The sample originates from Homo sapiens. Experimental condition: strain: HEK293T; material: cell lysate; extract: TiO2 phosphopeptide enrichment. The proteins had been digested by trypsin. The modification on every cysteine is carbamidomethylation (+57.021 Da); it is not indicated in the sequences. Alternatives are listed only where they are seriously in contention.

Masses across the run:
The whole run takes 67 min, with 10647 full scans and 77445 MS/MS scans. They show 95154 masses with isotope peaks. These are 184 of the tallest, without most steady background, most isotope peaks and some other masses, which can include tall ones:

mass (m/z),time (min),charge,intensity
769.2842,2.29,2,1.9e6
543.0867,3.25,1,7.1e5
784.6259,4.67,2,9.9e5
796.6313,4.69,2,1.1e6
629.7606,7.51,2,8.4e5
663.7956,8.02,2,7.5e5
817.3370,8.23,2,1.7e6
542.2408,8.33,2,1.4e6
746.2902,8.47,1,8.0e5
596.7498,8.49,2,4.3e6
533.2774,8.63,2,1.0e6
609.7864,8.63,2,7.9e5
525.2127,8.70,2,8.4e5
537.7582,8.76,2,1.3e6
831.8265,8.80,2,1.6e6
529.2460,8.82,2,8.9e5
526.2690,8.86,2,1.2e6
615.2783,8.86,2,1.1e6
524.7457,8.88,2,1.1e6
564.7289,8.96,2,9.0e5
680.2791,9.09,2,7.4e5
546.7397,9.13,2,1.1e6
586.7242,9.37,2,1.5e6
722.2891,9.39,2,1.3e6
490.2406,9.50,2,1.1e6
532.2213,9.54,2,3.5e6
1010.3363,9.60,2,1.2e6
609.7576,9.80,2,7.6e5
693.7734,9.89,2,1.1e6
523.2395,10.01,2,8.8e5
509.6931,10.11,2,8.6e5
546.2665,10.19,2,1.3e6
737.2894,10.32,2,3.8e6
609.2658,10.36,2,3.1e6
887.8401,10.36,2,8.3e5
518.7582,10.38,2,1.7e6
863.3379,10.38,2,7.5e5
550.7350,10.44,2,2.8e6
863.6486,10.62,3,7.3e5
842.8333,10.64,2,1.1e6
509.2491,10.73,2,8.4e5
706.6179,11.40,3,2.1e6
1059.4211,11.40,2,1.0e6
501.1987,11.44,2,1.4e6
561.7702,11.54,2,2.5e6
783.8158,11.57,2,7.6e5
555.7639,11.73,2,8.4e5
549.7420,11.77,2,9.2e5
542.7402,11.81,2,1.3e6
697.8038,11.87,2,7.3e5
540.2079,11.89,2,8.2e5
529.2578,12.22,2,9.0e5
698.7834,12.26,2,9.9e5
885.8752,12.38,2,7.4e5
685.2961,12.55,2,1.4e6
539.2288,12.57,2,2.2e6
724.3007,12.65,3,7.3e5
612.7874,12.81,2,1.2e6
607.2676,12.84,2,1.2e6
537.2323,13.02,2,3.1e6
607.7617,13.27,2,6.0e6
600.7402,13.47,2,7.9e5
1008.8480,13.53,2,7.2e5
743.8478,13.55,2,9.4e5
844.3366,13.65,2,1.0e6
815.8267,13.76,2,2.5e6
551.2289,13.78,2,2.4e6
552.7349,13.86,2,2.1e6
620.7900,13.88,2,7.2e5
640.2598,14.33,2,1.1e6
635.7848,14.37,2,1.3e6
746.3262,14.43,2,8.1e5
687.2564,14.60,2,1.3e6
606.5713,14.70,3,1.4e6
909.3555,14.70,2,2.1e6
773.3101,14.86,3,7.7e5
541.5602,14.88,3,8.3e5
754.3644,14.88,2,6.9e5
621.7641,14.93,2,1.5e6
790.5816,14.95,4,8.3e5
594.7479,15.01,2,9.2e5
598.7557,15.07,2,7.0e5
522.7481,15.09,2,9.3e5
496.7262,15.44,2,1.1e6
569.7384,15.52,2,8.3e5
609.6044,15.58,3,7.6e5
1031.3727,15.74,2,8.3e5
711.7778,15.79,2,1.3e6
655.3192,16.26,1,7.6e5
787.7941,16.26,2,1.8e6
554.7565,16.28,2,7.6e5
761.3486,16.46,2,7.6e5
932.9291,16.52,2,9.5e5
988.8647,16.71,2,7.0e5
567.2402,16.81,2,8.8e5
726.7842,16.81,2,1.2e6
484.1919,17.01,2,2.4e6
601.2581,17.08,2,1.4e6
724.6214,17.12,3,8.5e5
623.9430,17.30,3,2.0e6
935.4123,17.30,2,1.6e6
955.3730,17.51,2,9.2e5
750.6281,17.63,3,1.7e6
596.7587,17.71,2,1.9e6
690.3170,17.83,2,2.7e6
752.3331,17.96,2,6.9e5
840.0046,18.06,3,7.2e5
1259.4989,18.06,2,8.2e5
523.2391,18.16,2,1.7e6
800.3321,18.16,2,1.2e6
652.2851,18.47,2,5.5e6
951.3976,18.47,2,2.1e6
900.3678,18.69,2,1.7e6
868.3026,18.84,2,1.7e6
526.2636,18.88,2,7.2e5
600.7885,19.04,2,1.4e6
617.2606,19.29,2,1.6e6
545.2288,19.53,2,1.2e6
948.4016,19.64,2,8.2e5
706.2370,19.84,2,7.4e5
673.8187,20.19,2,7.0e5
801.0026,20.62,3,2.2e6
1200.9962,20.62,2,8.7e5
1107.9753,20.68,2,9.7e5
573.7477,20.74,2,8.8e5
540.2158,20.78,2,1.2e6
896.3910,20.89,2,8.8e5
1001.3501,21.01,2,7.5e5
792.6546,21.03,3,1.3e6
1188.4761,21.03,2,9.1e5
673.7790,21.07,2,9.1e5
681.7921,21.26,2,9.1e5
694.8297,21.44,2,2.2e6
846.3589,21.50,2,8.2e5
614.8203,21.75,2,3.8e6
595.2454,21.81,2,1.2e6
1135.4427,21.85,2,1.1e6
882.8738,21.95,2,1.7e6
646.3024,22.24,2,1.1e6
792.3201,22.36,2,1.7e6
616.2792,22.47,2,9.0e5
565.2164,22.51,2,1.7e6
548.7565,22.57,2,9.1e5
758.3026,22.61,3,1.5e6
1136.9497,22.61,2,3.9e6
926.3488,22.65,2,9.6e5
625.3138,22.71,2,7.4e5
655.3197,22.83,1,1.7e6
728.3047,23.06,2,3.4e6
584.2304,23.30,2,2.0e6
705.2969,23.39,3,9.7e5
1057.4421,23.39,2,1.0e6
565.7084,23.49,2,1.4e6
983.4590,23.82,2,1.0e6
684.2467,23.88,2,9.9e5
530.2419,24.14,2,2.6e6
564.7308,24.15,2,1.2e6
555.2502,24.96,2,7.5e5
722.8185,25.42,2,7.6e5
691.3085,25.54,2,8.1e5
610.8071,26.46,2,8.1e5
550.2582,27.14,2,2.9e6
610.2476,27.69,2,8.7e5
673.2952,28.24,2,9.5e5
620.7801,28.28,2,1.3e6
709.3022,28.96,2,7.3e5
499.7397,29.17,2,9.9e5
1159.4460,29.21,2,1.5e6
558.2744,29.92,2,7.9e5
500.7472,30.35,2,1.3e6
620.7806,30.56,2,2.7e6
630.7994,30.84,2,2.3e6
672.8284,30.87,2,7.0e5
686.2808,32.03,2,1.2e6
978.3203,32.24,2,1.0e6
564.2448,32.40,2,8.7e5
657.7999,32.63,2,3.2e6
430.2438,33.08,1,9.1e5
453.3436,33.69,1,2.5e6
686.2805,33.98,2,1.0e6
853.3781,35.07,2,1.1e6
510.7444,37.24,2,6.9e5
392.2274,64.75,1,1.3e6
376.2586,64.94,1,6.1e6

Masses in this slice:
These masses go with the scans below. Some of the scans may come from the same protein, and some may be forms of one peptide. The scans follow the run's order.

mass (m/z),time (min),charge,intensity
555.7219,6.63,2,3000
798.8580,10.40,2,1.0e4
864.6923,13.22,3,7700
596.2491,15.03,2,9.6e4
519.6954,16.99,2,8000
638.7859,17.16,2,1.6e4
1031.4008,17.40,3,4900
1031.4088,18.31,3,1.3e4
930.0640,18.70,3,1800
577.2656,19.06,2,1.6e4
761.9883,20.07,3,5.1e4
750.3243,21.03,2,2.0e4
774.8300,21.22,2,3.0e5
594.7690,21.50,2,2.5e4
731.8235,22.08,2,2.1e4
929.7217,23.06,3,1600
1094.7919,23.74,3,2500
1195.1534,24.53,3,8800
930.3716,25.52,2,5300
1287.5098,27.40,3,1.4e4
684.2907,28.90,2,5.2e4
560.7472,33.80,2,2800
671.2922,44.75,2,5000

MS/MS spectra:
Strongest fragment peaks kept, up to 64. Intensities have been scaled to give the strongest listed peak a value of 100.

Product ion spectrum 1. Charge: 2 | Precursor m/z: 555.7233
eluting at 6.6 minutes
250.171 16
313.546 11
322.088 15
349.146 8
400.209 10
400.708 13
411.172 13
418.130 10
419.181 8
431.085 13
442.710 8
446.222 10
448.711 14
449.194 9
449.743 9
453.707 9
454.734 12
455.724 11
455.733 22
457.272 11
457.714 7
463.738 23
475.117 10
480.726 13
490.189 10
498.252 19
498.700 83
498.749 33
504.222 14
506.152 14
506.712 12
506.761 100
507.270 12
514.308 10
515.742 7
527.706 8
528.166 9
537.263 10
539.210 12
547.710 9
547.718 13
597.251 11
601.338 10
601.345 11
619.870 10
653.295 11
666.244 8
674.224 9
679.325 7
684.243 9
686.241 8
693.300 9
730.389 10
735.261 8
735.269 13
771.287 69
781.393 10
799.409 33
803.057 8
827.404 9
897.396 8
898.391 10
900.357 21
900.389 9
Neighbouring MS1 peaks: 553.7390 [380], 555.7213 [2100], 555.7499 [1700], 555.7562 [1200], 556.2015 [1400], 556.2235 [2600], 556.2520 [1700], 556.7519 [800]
Proposed sequence: GGPQSEHY(+79.97)R (prob. 99%)
Peak annotations: 490.189: y7-NH3^2+ | 498.700: y7^2+ | 539.210: b6-NH3 | 666.244: y4-H2O | 684.243: y4 | 693.300: b7 | 771.287: y5

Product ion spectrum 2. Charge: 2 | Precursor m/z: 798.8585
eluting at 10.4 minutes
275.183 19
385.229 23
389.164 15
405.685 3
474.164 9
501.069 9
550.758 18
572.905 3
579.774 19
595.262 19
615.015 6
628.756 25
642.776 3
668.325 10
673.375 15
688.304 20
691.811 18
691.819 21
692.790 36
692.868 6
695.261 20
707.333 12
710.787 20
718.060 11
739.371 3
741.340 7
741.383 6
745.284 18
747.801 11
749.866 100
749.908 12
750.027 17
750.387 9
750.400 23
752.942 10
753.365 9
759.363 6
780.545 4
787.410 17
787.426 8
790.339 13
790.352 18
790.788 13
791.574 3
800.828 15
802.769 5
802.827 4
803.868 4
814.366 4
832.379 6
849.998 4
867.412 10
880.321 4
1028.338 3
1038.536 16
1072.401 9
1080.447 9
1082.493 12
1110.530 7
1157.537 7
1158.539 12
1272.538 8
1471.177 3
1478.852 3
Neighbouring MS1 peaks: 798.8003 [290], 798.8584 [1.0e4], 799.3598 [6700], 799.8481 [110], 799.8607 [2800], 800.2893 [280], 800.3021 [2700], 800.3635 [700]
Proposed sequence: LVEGES(+79.97)DNRNQQK (prob. 99%)
Peak annotations: 550.758: y9-H3PO4^2+ | 673.375: y5 | 692.790: y11^2+ | 695.261: b6 | 749.866: precursor-H3PO4^2+ | 787.410: y6 | 790.339: precursor-NH3^2+ | 1080.447: b9 | 1157.537: y10-H3PO4

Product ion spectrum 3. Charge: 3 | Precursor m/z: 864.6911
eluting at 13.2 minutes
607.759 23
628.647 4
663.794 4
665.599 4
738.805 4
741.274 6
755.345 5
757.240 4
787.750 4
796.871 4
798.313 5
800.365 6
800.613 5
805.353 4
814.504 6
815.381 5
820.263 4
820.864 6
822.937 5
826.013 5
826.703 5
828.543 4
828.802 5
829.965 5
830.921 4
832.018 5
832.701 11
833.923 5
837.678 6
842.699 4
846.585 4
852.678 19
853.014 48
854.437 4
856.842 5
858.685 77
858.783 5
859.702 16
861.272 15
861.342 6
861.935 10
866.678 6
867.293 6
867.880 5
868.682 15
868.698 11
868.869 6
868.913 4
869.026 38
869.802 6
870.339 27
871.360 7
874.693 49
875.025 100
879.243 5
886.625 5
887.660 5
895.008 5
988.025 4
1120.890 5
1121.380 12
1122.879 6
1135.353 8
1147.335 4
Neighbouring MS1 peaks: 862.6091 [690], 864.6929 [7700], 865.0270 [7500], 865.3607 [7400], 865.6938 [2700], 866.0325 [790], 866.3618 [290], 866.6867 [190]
Proposed sequence: unidentified

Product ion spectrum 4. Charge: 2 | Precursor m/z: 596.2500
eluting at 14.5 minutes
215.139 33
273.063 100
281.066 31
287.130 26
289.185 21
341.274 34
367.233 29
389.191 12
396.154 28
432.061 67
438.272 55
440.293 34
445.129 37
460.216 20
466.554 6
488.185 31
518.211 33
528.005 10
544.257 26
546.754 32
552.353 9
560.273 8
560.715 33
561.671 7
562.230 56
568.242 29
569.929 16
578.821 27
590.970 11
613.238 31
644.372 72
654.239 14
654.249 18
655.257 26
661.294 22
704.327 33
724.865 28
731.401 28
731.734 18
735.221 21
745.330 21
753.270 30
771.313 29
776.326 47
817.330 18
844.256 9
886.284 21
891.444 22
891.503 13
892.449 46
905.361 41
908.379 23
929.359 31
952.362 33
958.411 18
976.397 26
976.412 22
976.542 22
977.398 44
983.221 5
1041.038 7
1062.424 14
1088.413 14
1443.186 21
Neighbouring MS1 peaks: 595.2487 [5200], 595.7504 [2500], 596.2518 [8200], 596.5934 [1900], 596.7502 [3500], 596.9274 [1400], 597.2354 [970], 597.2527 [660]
Proposed sequence: SQAEDVATY(+79.97)K (prob. 90%)
Peak annotations: 287.130: b3 | 562.230: y4 | 613.238: b6-NH3 | 661.294: y5 | 776.326: y6 | 905.361: y7 | 976.397: y8

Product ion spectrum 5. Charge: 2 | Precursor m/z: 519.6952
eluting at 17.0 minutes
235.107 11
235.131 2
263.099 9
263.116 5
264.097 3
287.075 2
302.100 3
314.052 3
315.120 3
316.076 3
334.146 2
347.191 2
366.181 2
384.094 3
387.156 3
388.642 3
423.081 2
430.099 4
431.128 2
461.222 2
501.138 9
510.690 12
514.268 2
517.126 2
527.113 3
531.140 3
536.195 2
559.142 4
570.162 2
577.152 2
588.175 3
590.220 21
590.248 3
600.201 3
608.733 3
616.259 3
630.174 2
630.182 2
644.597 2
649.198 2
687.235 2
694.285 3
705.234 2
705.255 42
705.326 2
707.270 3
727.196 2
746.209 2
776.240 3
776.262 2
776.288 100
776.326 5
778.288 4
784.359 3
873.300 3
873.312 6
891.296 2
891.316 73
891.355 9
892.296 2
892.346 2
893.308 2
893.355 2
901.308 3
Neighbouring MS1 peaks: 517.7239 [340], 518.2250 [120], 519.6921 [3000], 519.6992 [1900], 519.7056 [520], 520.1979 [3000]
Proposed sequence: FDADY(+79.97)AEK (prob. 99%)
Peak annotations: 235.107: a2 | 263.099: b2 | 302.100: DAD internal | 334.146: b3 | 347.191: y3 | 388.642: y6^2+ | 430.099: ADY(+79.97) internal | 501.138: ADY(+79.97)A internal | 510.690: precursor-H2O^2+ | 559.142: DY(+79.97)AE internal | 590.220: y4 | 687.235: y5-H2O | 705.255: y5 | 776.288: y6 | 873.300: y7-H2O | 891.316: y7

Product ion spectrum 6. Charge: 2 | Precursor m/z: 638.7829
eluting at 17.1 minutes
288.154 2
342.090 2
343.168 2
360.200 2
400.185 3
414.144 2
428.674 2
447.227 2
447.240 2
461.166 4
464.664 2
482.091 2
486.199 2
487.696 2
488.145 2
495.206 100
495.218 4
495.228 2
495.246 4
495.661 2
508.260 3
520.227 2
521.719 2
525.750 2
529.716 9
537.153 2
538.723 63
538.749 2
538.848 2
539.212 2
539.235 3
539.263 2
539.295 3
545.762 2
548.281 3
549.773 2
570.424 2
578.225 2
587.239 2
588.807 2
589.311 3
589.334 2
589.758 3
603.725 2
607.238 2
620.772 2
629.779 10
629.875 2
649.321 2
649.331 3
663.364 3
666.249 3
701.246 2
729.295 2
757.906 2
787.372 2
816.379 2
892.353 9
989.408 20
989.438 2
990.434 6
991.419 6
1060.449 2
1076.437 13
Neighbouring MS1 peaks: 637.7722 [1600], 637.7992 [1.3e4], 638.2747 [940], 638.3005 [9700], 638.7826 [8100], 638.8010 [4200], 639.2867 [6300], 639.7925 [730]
Proposed sequence: SLSPY(+79.97)TTSANR (prob. 99%)
Peak annotations: 288.154: b3 | 343.168: y3-NH3 | 360.200: y3 | 447.227: y4 | 486.199: y8-H2O^2+ | 495.206: y8^2+ | 529.716: y9-H2O^2+ | 538.723: y9^2+ | 548.281: y5 | 629.779: precursor-H2O^2+ | 649.331: y6 | 729.295: b6 | 892.353: y7 | 989.408: y8 | 1076.437: y9

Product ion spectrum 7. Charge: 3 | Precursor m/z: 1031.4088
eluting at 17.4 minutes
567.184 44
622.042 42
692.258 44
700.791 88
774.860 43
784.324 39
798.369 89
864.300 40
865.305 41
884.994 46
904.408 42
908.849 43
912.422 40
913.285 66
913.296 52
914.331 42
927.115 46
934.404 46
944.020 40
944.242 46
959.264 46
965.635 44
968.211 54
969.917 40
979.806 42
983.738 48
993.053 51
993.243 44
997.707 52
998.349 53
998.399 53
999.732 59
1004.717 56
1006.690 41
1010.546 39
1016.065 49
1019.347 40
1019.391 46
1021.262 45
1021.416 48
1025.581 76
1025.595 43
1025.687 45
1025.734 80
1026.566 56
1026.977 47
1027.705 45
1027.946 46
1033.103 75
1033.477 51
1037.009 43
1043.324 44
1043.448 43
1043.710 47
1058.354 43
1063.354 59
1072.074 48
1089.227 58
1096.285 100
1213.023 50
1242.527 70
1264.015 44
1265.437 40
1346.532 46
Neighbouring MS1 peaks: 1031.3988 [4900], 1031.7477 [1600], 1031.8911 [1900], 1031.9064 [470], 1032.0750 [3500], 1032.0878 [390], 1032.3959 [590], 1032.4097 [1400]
Proposed sequence: SGGNSYGSGGASY(+79.97)NPGSHGGYGGGSGGGSSYQGK (prob. 20%) / SGGNSY(+79.97)GSGGASYNPGSHGGYGGGSGGGSSYQGK (prob. 15%) / SGGNSYGSGGASYNPGSHGGY(+79.97)GGGSGGGSSYQGK (prob. 5%) / SGGNSYGSGGASYNPGSHGGYGGGSGGGSSY(+79.97)QGK (prob. 5%) / other (prob. 55%)
Peak annotations (first sequence): 692.258: b8-H2O | 934.404: y21^2+ | 1025.734: precursor-NH3^3+ | 1264.015: y28^2+

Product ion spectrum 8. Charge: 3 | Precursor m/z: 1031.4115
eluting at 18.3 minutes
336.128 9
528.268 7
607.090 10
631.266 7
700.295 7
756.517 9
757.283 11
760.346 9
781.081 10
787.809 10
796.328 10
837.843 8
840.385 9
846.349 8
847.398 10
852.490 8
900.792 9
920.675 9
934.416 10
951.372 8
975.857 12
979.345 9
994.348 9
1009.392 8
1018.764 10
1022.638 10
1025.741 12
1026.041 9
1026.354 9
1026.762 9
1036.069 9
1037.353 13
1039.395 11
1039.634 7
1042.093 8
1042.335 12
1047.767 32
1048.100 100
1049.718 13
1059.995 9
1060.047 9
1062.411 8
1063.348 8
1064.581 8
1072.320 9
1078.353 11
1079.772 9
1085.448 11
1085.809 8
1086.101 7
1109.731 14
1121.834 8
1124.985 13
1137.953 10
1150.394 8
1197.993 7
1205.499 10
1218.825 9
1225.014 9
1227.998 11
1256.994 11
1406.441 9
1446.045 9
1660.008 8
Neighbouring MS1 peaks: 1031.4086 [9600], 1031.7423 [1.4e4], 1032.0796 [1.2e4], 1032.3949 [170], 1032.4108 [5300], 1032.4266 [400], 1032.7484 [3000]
Proposed sequence: SGGNSY(+79.97)GSGGASYNPGSHGGYGGGSGGGSSYQGK (prob. 25%) / SGGNSYGSGGASYNPGSHGGY(+79.97)GGGSGGGSSYQGK (prob. 10%) / SGGNSYGSGGASY(+79.97)NPGSHGGYGGGSGGGSSYQGK (prob. 10%) / other (prob. 55%)
Peak annotations (first sequence): 631.266: y14^2+ | 840.385: y9 | 934.416: y21^2+ | 1025.741: precursor-NH3^3+ | 1446.045: y31^2+

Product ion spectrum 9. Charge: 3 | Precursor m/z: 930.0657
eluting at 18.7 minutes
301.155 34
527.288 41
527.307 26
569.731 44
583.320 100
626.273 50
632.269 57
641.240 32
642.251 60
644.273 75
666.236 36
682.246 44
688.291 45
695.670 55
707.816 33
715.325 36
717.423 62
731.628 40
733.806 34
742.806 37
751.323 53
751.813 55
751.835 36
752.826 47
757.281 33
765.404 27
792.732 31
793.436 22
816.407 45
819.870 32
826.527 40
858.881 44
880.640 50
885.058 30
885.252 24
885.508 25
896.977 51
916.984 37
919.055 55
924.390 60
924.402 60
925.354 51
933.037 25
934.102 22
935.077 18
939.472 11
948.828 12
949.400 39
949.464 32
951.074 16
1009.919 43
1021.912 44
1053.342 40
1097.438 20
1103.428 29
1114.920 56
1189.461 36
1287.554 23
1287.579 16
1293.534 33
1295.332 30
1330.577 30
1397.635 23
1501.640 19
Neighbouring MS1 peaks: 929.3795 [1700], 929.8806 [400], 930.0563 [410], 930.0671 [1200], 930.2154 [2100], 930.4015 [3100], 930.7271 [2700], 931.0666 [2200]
Proposed sequence: QSHQGQQQSYNQSPY(+79.97)SNYGPPQGK (prob. 30%) / QSHQGQQQSYNQSPYSNY(+79.97)GPPQGK (prob. 15%) / other (prob. 55%)
Peak annotations (first sequence): 583.320: y6 | 644.273: y11^2+ | 707.816: b12^2+ | 742.806: b13-NH3^2+ | 751.323: b13^2+ | 751.813: y13^2+ | 924.390: precursor-NH3^3+ | 1021.912: b17^2+ | 1103.428: b18^2+ | 1287.554: y11 | 1330.577: y23^2+ | 1501.640: b13

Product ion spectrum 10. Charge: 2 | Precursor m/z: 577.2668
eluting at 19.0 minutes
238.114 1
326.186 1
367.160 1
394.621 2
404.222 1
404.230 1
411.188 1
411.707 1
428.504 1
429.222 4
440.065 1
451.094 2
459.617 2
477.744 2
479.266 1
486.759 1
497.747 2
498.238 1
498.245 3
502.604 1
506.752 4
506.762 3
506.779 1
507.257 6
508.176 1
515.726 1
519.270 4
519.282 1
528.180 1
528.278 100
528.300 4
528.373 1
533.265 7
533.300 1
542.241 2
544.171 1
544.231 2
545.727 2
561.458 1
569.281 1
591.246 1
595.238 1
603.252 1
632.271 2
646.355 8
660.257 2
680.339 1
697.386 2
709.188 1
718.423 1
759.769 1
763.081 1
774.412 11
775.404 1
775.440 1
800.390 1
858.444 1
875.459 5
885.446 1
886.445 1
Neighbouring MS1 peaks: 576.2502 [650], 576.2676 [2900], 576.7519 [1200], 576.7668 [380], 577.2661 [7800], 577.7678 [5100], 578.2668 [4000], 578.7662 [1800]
Proposed sequence: T(+79.97)PTQLEGATR (prob. 99%)
Peak annotations: 404.222: y4 | 429.222: y8-H2O^2+ | 486.759: y9^2+ | 508.176: b4 | 528.278: precursor-H3PO4^2+ | 533.265: y5 | 603.252: b5-H2O | 646.355: y6 | 774.412: y7 | 858.444: y8-NH3 | 875.459: y8

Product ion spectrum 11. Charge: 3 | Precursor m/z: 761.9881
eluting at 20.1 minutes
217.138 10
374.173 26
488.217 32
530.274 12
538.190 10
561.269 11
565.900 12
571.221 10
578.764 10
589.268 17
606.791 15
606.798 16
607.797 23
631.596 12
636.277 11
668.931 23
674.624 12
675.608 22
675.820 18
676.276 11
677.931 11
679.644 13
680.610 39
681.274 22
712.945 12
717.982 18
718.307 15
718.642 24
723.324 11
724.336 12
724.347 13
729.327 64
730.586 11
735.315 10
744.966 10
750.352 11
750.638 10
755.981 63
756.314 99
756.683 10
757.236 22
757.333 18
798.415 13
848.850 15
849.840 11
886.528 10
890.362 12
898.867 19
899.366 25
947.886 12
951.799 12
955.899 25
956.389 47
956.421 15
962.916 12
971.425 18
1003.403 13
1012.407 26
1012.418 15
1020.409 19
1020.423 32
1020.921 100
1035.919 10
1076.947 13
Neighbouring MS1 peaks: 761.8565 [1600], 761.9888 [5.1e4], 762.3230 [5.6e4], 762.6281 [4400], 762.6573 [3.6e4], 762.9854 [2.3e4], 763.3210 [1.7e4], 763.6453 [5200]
Proposed sequence: MLENTDNSS(+79.97)PSTEHSQGLEK (prob. 65%) / MLENTDNS(+79.97)SPSTEHSQGLEK (prob. 20%) / other (prob. 15%)
Peak annotations (first sequence): 217.138: a2 | 374.173: b3 | 488.217: b4 | 561.269: a5 | 589.268: b5 | 606.798: y11^2+ | 680.610: y18^3+ | 718.307: y19^3+ | 718.642: y19^3+ 13C | 729.327: precursor-H3PO4^3+ | 755.981: precursor-H2O^3+ | 756.314: precursor-NH3^3+ | 798.415: y7 | 890.362: y16-NH3^2+ | 898.867: y16^2+ | 899.366: b17-H3PO4^2+ | 955.899: y17^2+ | 971.425: y18-H3PO4^2+ | 1020.409: y18^2+ | 1020.423: b19-H3PO4^2+ | 1076.947: y19^2+

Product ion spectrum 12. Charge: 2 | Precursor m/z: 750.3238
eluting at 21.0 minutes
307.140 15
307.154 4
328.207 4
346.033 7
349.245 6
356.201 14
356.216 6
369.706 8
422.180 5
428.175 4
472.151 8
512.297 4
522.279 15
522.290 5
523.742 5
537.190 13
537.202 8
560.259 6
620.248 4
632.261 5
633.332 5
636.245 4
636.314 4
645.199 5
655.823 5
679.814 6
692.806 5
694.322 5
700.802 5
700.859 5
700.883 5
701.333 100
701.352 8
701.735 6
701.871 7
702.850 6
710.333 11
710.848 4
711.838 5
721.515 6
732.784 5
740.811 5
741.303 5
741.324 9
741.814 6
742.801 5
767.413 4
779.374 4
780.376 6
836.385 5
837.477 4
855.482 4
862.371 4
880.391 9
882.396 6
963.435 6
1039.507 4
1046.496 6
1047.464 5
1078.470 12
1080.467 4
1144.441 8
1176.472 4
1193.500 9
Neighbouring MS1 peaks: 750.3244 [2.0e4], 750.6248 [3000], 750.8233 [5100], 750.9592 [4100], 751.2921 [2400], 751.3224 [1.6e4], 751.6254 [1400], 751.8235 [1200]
Proposed sequence: ARQPS(+79.97)PFVDDCK (prob. 90%)
Peak annotations: 307.140: y2 | 328.207: a3 | 356.201: b3 | 522.279: b5-H3PO4 | 523.742: y9-H3PO4^2+ | 537.202: y4 | 620.248: b5 | 701.333: precursor-H3PO4^2+ | 741.324: precursor-H2O^2+ | 741.814: precursor-NH3^2+ | 862.371: y7-H2O | 880.391: y7 | 963.435: b8 | 1078.470: b9 | 1144.441: y9 | 1176.472: b10-NH3 | 1193.500: b10

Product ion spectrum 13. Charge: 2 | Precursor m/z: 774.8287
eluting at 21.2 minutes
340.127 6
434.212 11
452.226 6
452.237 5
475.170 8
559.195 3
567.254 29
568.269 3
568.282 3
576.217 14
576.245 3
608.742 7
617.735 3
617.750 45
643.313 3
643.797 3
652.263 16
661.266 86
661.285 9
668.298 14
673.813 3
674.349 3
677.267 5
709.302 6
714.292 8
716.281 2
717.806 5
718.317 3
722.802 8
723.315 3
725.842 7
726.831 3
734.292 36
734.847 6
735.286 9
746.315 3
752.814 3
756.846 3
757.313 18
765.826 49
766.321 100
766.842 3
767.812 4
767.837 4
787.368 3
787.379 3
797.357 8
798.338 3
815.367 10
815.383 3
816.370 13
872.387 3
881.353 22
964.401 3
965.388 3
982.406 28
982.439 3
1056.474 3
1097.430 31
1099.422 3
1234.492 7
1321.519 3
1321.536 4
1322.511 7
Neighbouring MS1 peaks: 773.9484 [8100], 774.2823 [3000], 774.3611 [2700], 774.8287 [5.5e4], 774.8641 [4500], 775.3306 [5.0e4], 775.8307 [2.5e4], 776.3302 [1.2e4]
Proposed sequence: NISHDTFGTTY(+79.97)GR (prob. 99%)
Peak annotations: 340.127: SHD internal | 434.212: b4-H2O | 452.226: b4 | 475.170: y3 | 559.195: y4-NH3 | 567.254: b5 | 576.217: y4 | 608.742: y10-H2O^2+ | 617.750: y10^2+ | 652.263: y11-H2O^2+ | 661.266: y11^2+ | 668.298: b6 | 677.267: y5 | 709.302: y12-NH3^2+ | 716.281: y6-H2O | 717.806: y12^2+ | 725.842: precursor-H3PO4^2+ | 734.292: y6 | 765.826: precursor-H2O^2+ | 766.321: precursor-NH3^2+ | 787.368: a7 | 797.357: b7-H2O | 798.338: b7-NH3 | 815.367: b7 | 872.387: b8 | 881.353: y7 | 964.401: y8-H2O | 965.388: y8-NH3 | 982.406: y8 | 1056.474: b10-H2O | 1097.430: y9 | 1234.492: y10 | 1321.519: y11

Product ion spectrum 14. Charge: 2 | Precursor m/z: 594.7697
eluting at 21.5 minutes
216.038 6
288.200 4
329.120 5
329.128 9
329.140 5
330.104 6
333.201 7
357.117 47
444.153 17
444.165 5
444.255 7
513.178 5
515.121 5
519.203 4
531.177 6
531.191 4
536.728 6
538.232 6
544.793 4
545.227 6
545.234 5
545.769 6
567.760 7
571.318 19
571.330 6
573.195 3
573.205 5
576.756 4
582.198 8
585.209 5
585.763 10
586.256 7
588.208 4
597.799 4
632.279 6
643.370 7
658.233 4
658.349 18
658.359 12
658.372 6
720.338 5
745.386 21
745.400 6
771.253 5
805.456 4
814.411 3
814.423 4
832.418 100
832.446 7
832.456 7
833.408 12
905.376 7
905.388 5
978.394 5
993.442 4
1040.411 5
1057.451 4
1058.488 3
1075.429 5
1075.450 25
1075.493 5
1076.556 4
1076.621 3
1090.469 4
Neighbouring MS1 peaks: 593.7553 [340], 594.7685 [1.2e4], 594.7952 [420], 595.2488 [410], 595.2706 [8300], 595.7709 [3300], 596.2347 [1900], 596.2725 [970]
Proposed sequence: LY(+79.97)SSSGPELR (prob. 99%)
Peak annotations: 288.200: y2 | 329.128: a2 | 357.117: b2 | 444.153: b3 | 513.178: b4-H2O | 531.191: b4 | 538.232: y9^2+ | 571.318: y5 | 585.763: precursor-H2O^2+ | 586.256: precursor-NH3^2+ | 658.349: y6 | 745.386: y7 | 814.411: y8-H2O | 832.418: y8 | 1057.451: y9-H2O | 1075.450: y9

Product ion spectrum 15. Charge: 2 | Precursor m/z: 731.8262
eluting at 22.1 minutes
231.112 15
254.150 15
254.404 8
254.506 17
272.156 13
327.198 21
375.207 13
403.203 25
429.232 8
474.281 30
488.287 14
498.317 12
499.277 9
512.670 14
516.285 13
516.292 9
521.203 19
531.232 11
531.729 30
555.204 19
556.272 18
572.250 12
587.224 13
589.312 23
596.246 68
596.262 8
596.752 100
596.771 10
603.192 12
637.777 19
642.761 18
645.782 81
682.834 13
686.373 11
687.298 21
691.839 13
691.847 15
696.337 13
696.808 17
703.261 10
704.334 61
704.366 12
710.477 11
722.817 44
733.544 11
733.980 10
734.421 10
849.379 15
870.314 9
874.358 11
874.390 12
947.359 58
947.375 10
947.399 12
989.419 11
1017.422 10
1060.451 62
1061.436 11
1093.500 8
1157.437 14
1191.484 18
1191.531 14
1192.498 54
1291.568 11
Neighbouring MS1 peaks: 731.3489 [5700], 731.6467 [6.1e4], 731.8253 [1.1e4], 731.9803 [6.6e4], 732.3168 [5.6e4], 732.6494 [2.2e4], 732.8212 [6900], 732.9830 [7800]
Proposed sequence: ATVMLY(+79.97)DDGNKR (prob. 99%)
Peak annotations: 254.150: b3-H2O | 272.156: b3 | 375.207: a4 | 403.203: b4 | 474.281: y4 | 516.285: b5 | 589.312: y5 | 596.246: y9^2+ | 596.752: y9^2+ 13C | 603.192: MLY(+79.97)D internal | 645.782: y10^2+ | 682.834: precursor-H3PO4^2+ | 687.298: y6-NH3 | 704.334: y6 | 722.817: precursor-H2O^2+ | 874.358: b7 | 947.359: y7 | 1060.451: y8 | 1191.484: y9

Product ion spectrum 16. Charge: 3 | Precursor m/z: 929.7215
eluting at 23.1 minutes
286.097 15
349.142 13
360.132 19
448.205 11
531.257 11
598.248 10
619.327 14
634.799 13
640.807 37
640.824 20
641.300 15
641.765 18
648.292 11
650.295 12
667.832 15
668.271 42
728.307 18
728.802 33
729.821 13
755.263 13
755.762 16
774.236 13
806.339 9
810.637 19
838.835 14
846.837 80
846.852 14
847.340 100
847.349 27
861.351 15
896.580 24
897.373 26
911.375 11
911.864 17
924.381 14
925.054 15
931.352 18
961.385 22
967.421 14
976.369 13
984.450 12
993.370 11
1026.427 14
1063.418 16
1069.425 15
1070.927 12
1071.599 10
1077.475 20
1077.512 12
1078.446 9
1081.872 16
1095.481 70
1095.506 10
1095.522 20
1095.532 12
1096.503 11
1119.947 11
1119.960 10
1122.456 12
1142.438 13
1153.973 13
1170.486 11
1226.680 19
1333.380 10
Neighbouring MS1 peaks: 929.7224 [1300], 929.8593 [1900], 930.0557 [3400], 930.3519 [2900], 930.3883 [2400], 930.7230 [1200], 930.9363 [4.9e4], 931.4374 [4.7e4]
Proposed sequence: SSSSVTTSETQPCTPSSSDY(+79.97)SDLQR (prob. 85%) / other (prob. 15%)
Peak annotations: 448.205: b5 | 650.295: b7 | 846.837: y14^2+ | 847.340: y14^2+ 13C | 861.351: y6 | 961.385: y16^2+ | 967.421: b10 | 976.369: y7 | 1063.418: y8 | 1069.425: y18^2+ | 1077.475: b11-H2O | 1078.446: b11-NH3 | 1095.481: b11 | 1119.947: y19^2+ | 1170.486: y20^2+

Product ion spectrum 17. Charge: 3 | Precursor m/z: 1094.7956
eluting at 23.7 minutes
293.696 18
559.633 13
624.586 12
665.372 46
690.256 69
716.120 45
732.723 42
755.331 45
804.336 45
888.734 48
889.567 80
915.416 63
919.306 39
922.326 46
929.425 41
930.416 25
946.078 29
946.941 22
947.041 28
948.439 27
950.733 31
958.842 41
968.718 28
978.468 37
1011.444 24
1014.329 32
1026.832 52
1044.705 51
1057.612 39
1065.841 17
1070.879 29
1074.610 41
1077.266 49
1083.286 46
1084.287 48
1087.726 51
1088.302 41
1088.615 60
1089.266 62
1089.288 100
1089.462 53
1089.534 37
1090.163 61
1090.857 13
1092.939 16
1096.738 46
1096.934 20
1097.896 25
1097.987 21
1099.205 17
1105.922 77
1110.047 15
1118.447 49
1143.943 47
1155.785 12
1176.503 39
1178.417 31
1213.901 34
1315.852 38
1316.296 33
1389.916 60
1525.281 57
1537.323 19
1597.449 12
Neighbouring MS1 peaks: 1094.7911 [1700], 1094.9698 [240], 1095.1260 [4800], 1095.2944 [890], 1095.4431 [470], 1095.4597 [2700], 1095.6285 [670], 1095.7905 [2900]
Proposed sequence: no reliable match

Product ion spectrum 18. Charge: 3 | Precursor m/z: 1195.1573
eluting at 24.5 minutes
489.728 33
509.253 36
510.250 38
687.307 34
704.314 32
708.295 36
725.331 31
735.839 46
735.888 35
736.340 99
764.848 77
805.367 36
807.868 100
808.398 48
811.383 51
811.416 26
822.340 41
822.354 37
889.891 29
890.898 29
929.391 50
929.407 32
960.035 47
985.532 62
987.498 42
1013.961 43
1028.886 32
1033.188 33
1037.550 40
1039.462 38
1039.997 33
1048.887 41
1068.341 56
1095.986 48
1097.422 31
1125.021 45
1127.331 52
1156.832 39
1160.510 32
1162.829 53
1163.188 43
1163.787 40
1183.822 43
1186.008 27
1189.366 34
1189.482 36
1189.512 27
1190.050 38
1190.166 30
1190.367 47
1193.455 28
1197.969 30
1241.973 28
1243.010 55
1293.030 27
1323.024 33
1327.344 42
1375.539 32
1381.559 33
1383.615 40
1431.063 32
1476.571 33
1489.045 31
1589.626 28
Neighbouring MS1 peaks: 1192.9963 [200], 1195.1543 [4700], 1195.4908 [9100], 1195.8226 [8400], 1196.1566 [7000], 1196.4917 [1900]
Proposed sequence: QGGYSQSNYNSPGSGQNY(+79.97)SGPPSSYQSSQGGYGR (prob. 70%) / QGGYSQSNY(+79.97)NSPGSGQNYSGPPSSYQSSQGGYGR (prob. 10%) / other (prob. 20%)
Peak annotations (first sequence): 509.253: y5 | 687.307: y13^2+ | 708.295: b7 | 735.839: y14^2+ | 807.868: y16^2+ | 811.383: y8 | 822.340: b8 | 929.391: y17^2+ | 1189.482: precursor-NH3^3+ | 1189.512: y11 | 1243.010: y24^2+ | 1381.559: y26^2+ | 1589.626: y30^2+

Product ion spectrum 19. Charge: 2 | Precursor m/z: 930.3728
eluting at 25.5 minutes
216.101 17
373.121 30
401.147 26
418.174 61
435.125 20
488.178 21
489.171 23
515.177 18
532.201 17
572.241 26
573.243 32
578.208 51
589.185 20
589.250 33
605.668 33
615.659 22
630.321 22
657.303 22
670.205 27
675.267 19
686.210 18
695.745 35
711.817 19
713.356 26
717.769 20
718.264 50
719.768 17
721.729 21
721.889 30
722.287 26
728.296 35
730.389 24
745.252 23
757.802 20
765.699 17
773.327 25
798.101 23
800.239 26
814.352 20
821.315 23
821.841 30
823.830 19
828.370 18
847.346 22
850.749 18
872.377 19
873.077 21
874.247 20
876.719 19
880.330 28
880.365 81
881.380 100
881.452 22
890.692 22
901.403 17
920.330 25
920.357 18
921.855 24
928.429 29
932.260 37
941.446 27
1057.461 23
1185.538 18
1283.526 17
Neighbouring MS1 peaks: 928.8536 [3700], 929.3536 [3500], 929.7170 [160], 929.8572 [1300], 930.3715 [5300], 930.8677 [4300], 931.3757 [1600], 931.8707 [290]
Proposed sequence: SQMACPDENVS(+79.97)SGELR (prob. 50%) / SQMACPDENVSS(+79.97)GELR (prob. 40%)
Peak annotations (first sequence): 216.101: b2 | 373.121: CPD internal | 401.147: b4-NH3 | 418.174: b4 | 578.208: b5 | 630.321: y6-H3PO4 | 675.267: b6 | 728.296: y6 | 881.380: precursor-H3PO4^2+ | 921.855: precursor-NH3^2+

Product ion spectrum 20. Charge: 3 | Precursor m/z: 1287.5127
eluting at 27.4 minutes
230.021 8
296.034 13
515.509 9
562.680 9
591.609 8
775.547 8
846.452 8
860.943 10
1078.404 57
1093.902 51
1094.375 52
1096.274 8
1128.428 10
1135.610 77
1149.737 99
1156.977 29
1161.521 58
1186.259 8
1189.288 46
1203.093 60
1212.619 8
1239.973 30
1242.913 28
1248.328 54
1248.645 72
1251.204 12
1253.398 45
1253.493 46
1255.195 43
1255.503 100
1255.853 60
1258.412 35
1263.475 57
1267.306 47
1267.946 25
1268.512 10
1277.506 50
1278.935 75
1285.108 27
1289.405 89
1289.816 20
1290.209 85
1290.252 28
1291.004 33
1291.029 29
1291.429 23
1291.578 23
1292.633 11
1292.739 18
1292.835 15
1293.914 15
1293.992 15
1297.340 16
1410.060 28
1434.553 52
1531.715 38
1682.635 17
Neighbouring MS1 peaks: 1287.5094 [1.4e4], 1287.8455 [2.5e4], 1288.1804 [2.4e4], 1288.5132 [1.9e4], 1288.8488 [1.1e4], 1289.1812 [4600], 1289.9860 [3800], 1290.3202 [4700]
Proposed sequence: unassigned

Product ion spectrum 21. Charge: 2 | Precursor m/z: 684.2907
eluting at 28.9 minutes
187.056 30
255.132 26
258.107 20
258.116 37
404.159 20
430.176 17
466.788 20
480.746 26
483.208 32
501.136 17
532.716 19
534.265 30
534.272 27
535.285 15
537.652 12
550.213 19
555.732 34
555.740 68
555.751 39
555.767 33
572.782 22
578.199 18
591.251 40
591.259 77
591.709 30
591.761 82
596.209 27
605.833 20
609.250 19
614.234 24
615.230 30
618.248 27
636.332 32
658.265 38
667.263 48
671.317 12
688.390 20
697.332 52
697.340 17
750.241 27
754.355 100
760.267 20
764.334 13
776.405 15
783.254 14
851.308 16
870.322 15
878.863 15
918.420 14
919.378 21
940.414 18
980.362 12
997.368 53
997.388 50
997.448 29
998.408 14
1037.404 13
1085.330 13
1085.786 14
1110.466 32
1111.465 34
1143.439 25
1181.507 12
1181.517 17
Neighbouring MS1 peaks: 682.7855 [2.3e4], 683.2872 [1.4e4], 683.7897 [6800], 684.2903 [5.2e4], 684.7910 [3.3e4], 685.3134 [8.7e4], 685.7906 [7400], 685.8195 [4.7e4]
Proposed sequence: GEALY(+79.97)GYCNLK (prob. 99%)
Peak annotations: 258.107: b3 | 534.272: y4 | 555.740: y8^2+ | 591.259: y9^2+ | 591.761: y9^2+ 13C | 596.209: b5-H2O | 614.234: b5 | 697.332: y5 | 754.355: y6 | 980.362: y7-NH3 | 997.388: y7 | 1110.466: y8 | 1111.465: y8 13C | 1181.507: y9

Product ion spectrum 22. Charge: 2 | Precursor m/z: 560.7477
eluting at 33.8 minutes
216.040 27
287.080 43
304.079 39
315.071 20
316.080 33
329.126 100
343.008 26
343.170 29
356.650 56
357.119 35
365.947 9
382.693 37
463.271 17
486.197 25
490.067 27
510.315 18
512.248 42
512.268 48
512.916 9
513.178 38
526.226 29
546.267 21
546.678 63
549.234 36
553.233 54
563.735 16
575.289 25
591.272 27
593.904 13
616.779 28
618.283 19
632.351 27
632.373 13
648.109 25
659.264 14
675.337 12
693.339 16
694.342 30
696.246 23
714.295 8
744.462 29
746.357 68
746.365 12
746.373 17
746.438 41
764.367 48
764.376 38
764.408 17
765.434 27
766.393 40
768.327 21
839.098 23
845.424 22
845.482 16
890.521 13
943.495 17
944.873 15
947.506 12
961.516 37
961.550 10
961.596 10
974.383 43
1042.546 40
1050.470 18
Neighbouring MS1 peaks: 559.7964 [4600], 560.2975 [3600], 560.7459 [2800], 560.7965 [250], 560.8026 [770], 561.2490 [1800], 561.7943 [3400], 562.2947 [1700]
Proposed sequence: Y(+79.97)IAFDFHK (prob. 95%)
Peak annotations: 216.040: a1 | 329.126: a2 | 357.119: b2 | 382.693: y6^2+ | 546.267: y4 | 675.337: y5-H2O | 693.339: y5 | 746.365: y6-H2O | 764.376: y6 | 974.383: b7

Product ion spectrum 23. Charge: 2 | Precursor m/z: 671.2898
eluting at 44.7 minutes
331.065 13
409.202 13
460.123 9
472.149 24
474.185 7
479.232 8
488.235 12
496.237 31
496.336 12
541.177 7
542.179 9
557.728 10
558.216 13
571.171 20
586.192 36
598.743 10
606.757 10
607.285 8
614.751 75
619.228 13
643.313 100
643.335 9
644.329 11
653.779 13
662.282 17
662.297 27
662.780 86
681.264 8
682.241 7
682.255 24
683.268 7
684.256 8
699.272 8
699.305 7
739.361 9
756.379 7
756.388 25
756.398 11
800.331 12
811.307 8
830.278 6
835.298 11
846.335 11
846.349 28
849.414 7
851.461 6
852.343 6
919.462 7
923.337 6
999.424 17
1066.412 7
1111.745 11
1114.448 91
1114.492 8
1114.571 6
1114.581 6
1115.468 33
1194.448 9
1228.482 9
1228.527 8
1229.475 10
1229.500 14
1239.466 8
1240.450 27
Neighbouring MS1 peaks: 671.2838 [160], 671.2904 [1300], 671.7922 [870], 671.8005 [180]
Proposed sequence: LNDY(+79.97)IFSFDK (prob. 99%)
Peak annotations: 409.202: y3 | 472.149: DY(+79.97)I internal | 496.237: y4 | 557.728: y8^2+ | 586.192: b4 | 614.751: y9^2+ | 643.313: y5 | 662.282: precursor-H2O^2+ | 662.780: precursor-NH3^2+ | 681.264: b5-H2O | 682.255: b5-NH3 | 699.272: b5 | 739.361: y6-NH3 | 756.388: y6 | 846.349: b6 | 999.424: y7 | 1114.448: y8 | 1228.482: y9 | 1229.475: y9 13C

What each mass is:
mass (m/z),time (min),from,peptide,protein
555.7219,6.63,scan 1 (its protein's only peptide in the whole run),GGPQSEHY(+79.97)R,CPTP (rests on one peptide)
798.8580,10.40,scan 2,LVEGES(+79.97)DNRNQQK,MTA2
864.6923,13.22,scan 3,unknown,-
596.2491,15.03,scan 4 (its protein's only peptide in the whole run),SQAEDVATY(+79.97)K,KAT2A (rests on one peptide)
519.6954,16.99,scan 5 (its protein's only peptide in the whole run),FDADY(+79.97)AEK,SULT1A1 (or a close relative) (rests on one peptide)
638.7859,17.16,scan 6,SLSPY(+79.97)TTSANR,MTA2
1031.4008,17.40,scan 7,SGGNSYGSGGASY(+79.97)NPGSHGGYGGGSGGGSSYQGK (only a guess),"ILF3, if the peptide is right"
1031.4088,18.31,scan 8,SGGNSY(+79.97)GSGGASYNPGSHGGYGGGSGGGSSYQGK (only a guess),"ILF3, if the peptide is right"
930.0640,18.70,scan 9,QSHQGQQQSYNQSPY(+79.97)SNYGPPQGK (only a guess),"ILF3, if the peptide is right"
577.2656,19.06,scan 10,T(+79.97)PTQLEGATR,MTA2
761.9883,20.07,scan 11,MLENTDNSS(+79.97)PSTEHSQGLEK (site uncertain),ZC3HAV1L
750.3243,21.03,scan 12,ARQPS(+79.97)PFVDDCK,RBM20
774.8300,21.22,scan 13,NISHDTFGTTY(+79.97)GR,RPF2
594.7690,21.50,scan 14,LY(+79.97)SSSGPELR,FHOD1
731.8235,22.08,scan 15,ATVMLY(+79.97)DDGNKR,VASP
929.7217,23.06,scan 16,SSSSVTTSETQPCTPSSSDY(+79.97)SDLQR,VASP
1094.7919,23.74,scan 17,unknown,-
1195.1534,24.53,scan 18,QGGYSQSNYNSPGSGQNY(+79.97)SGPPSSYQSSQGGYGR (uncertain),"ILF3, if the peptide is right"
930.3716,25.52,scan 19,SQMACPDENVS(+79.97)SGELR (site uncertain),CDK5RAP2
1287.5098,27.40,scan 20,unknown,-
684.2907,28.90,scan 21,GEALY(+79.97)GYCNLK,ZC3HAV1L
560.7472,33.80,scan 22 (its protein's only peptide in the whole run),Y(+79.97)IAFDFHK,SACM1L (rests on one peptide)
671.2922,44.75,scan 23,LNDY(+79.97)IFSFDK,RARS1

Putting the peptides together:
- Scans 2, 6 and 10: 3 peptides of Metastasis-associated protein MTA2 (MTA2, O94776). These scans cover residues 161-173, 406-415 and 433-443 of its 668 residues.
- Scans 11 and 21: 2 peptides of Zinc finger CCCH-type antiviral protein 1-like (ZC3HAV1L, Q96H79). These scans cover residues 175-185 and 249-268 of its 300 residues.
- Scans 15 and 16: 2 peptides of Vasodilator-stimulated phosphoprotein (VASP, P50552). These scans cover residues 11-22 and 322-346 of its 380 residues.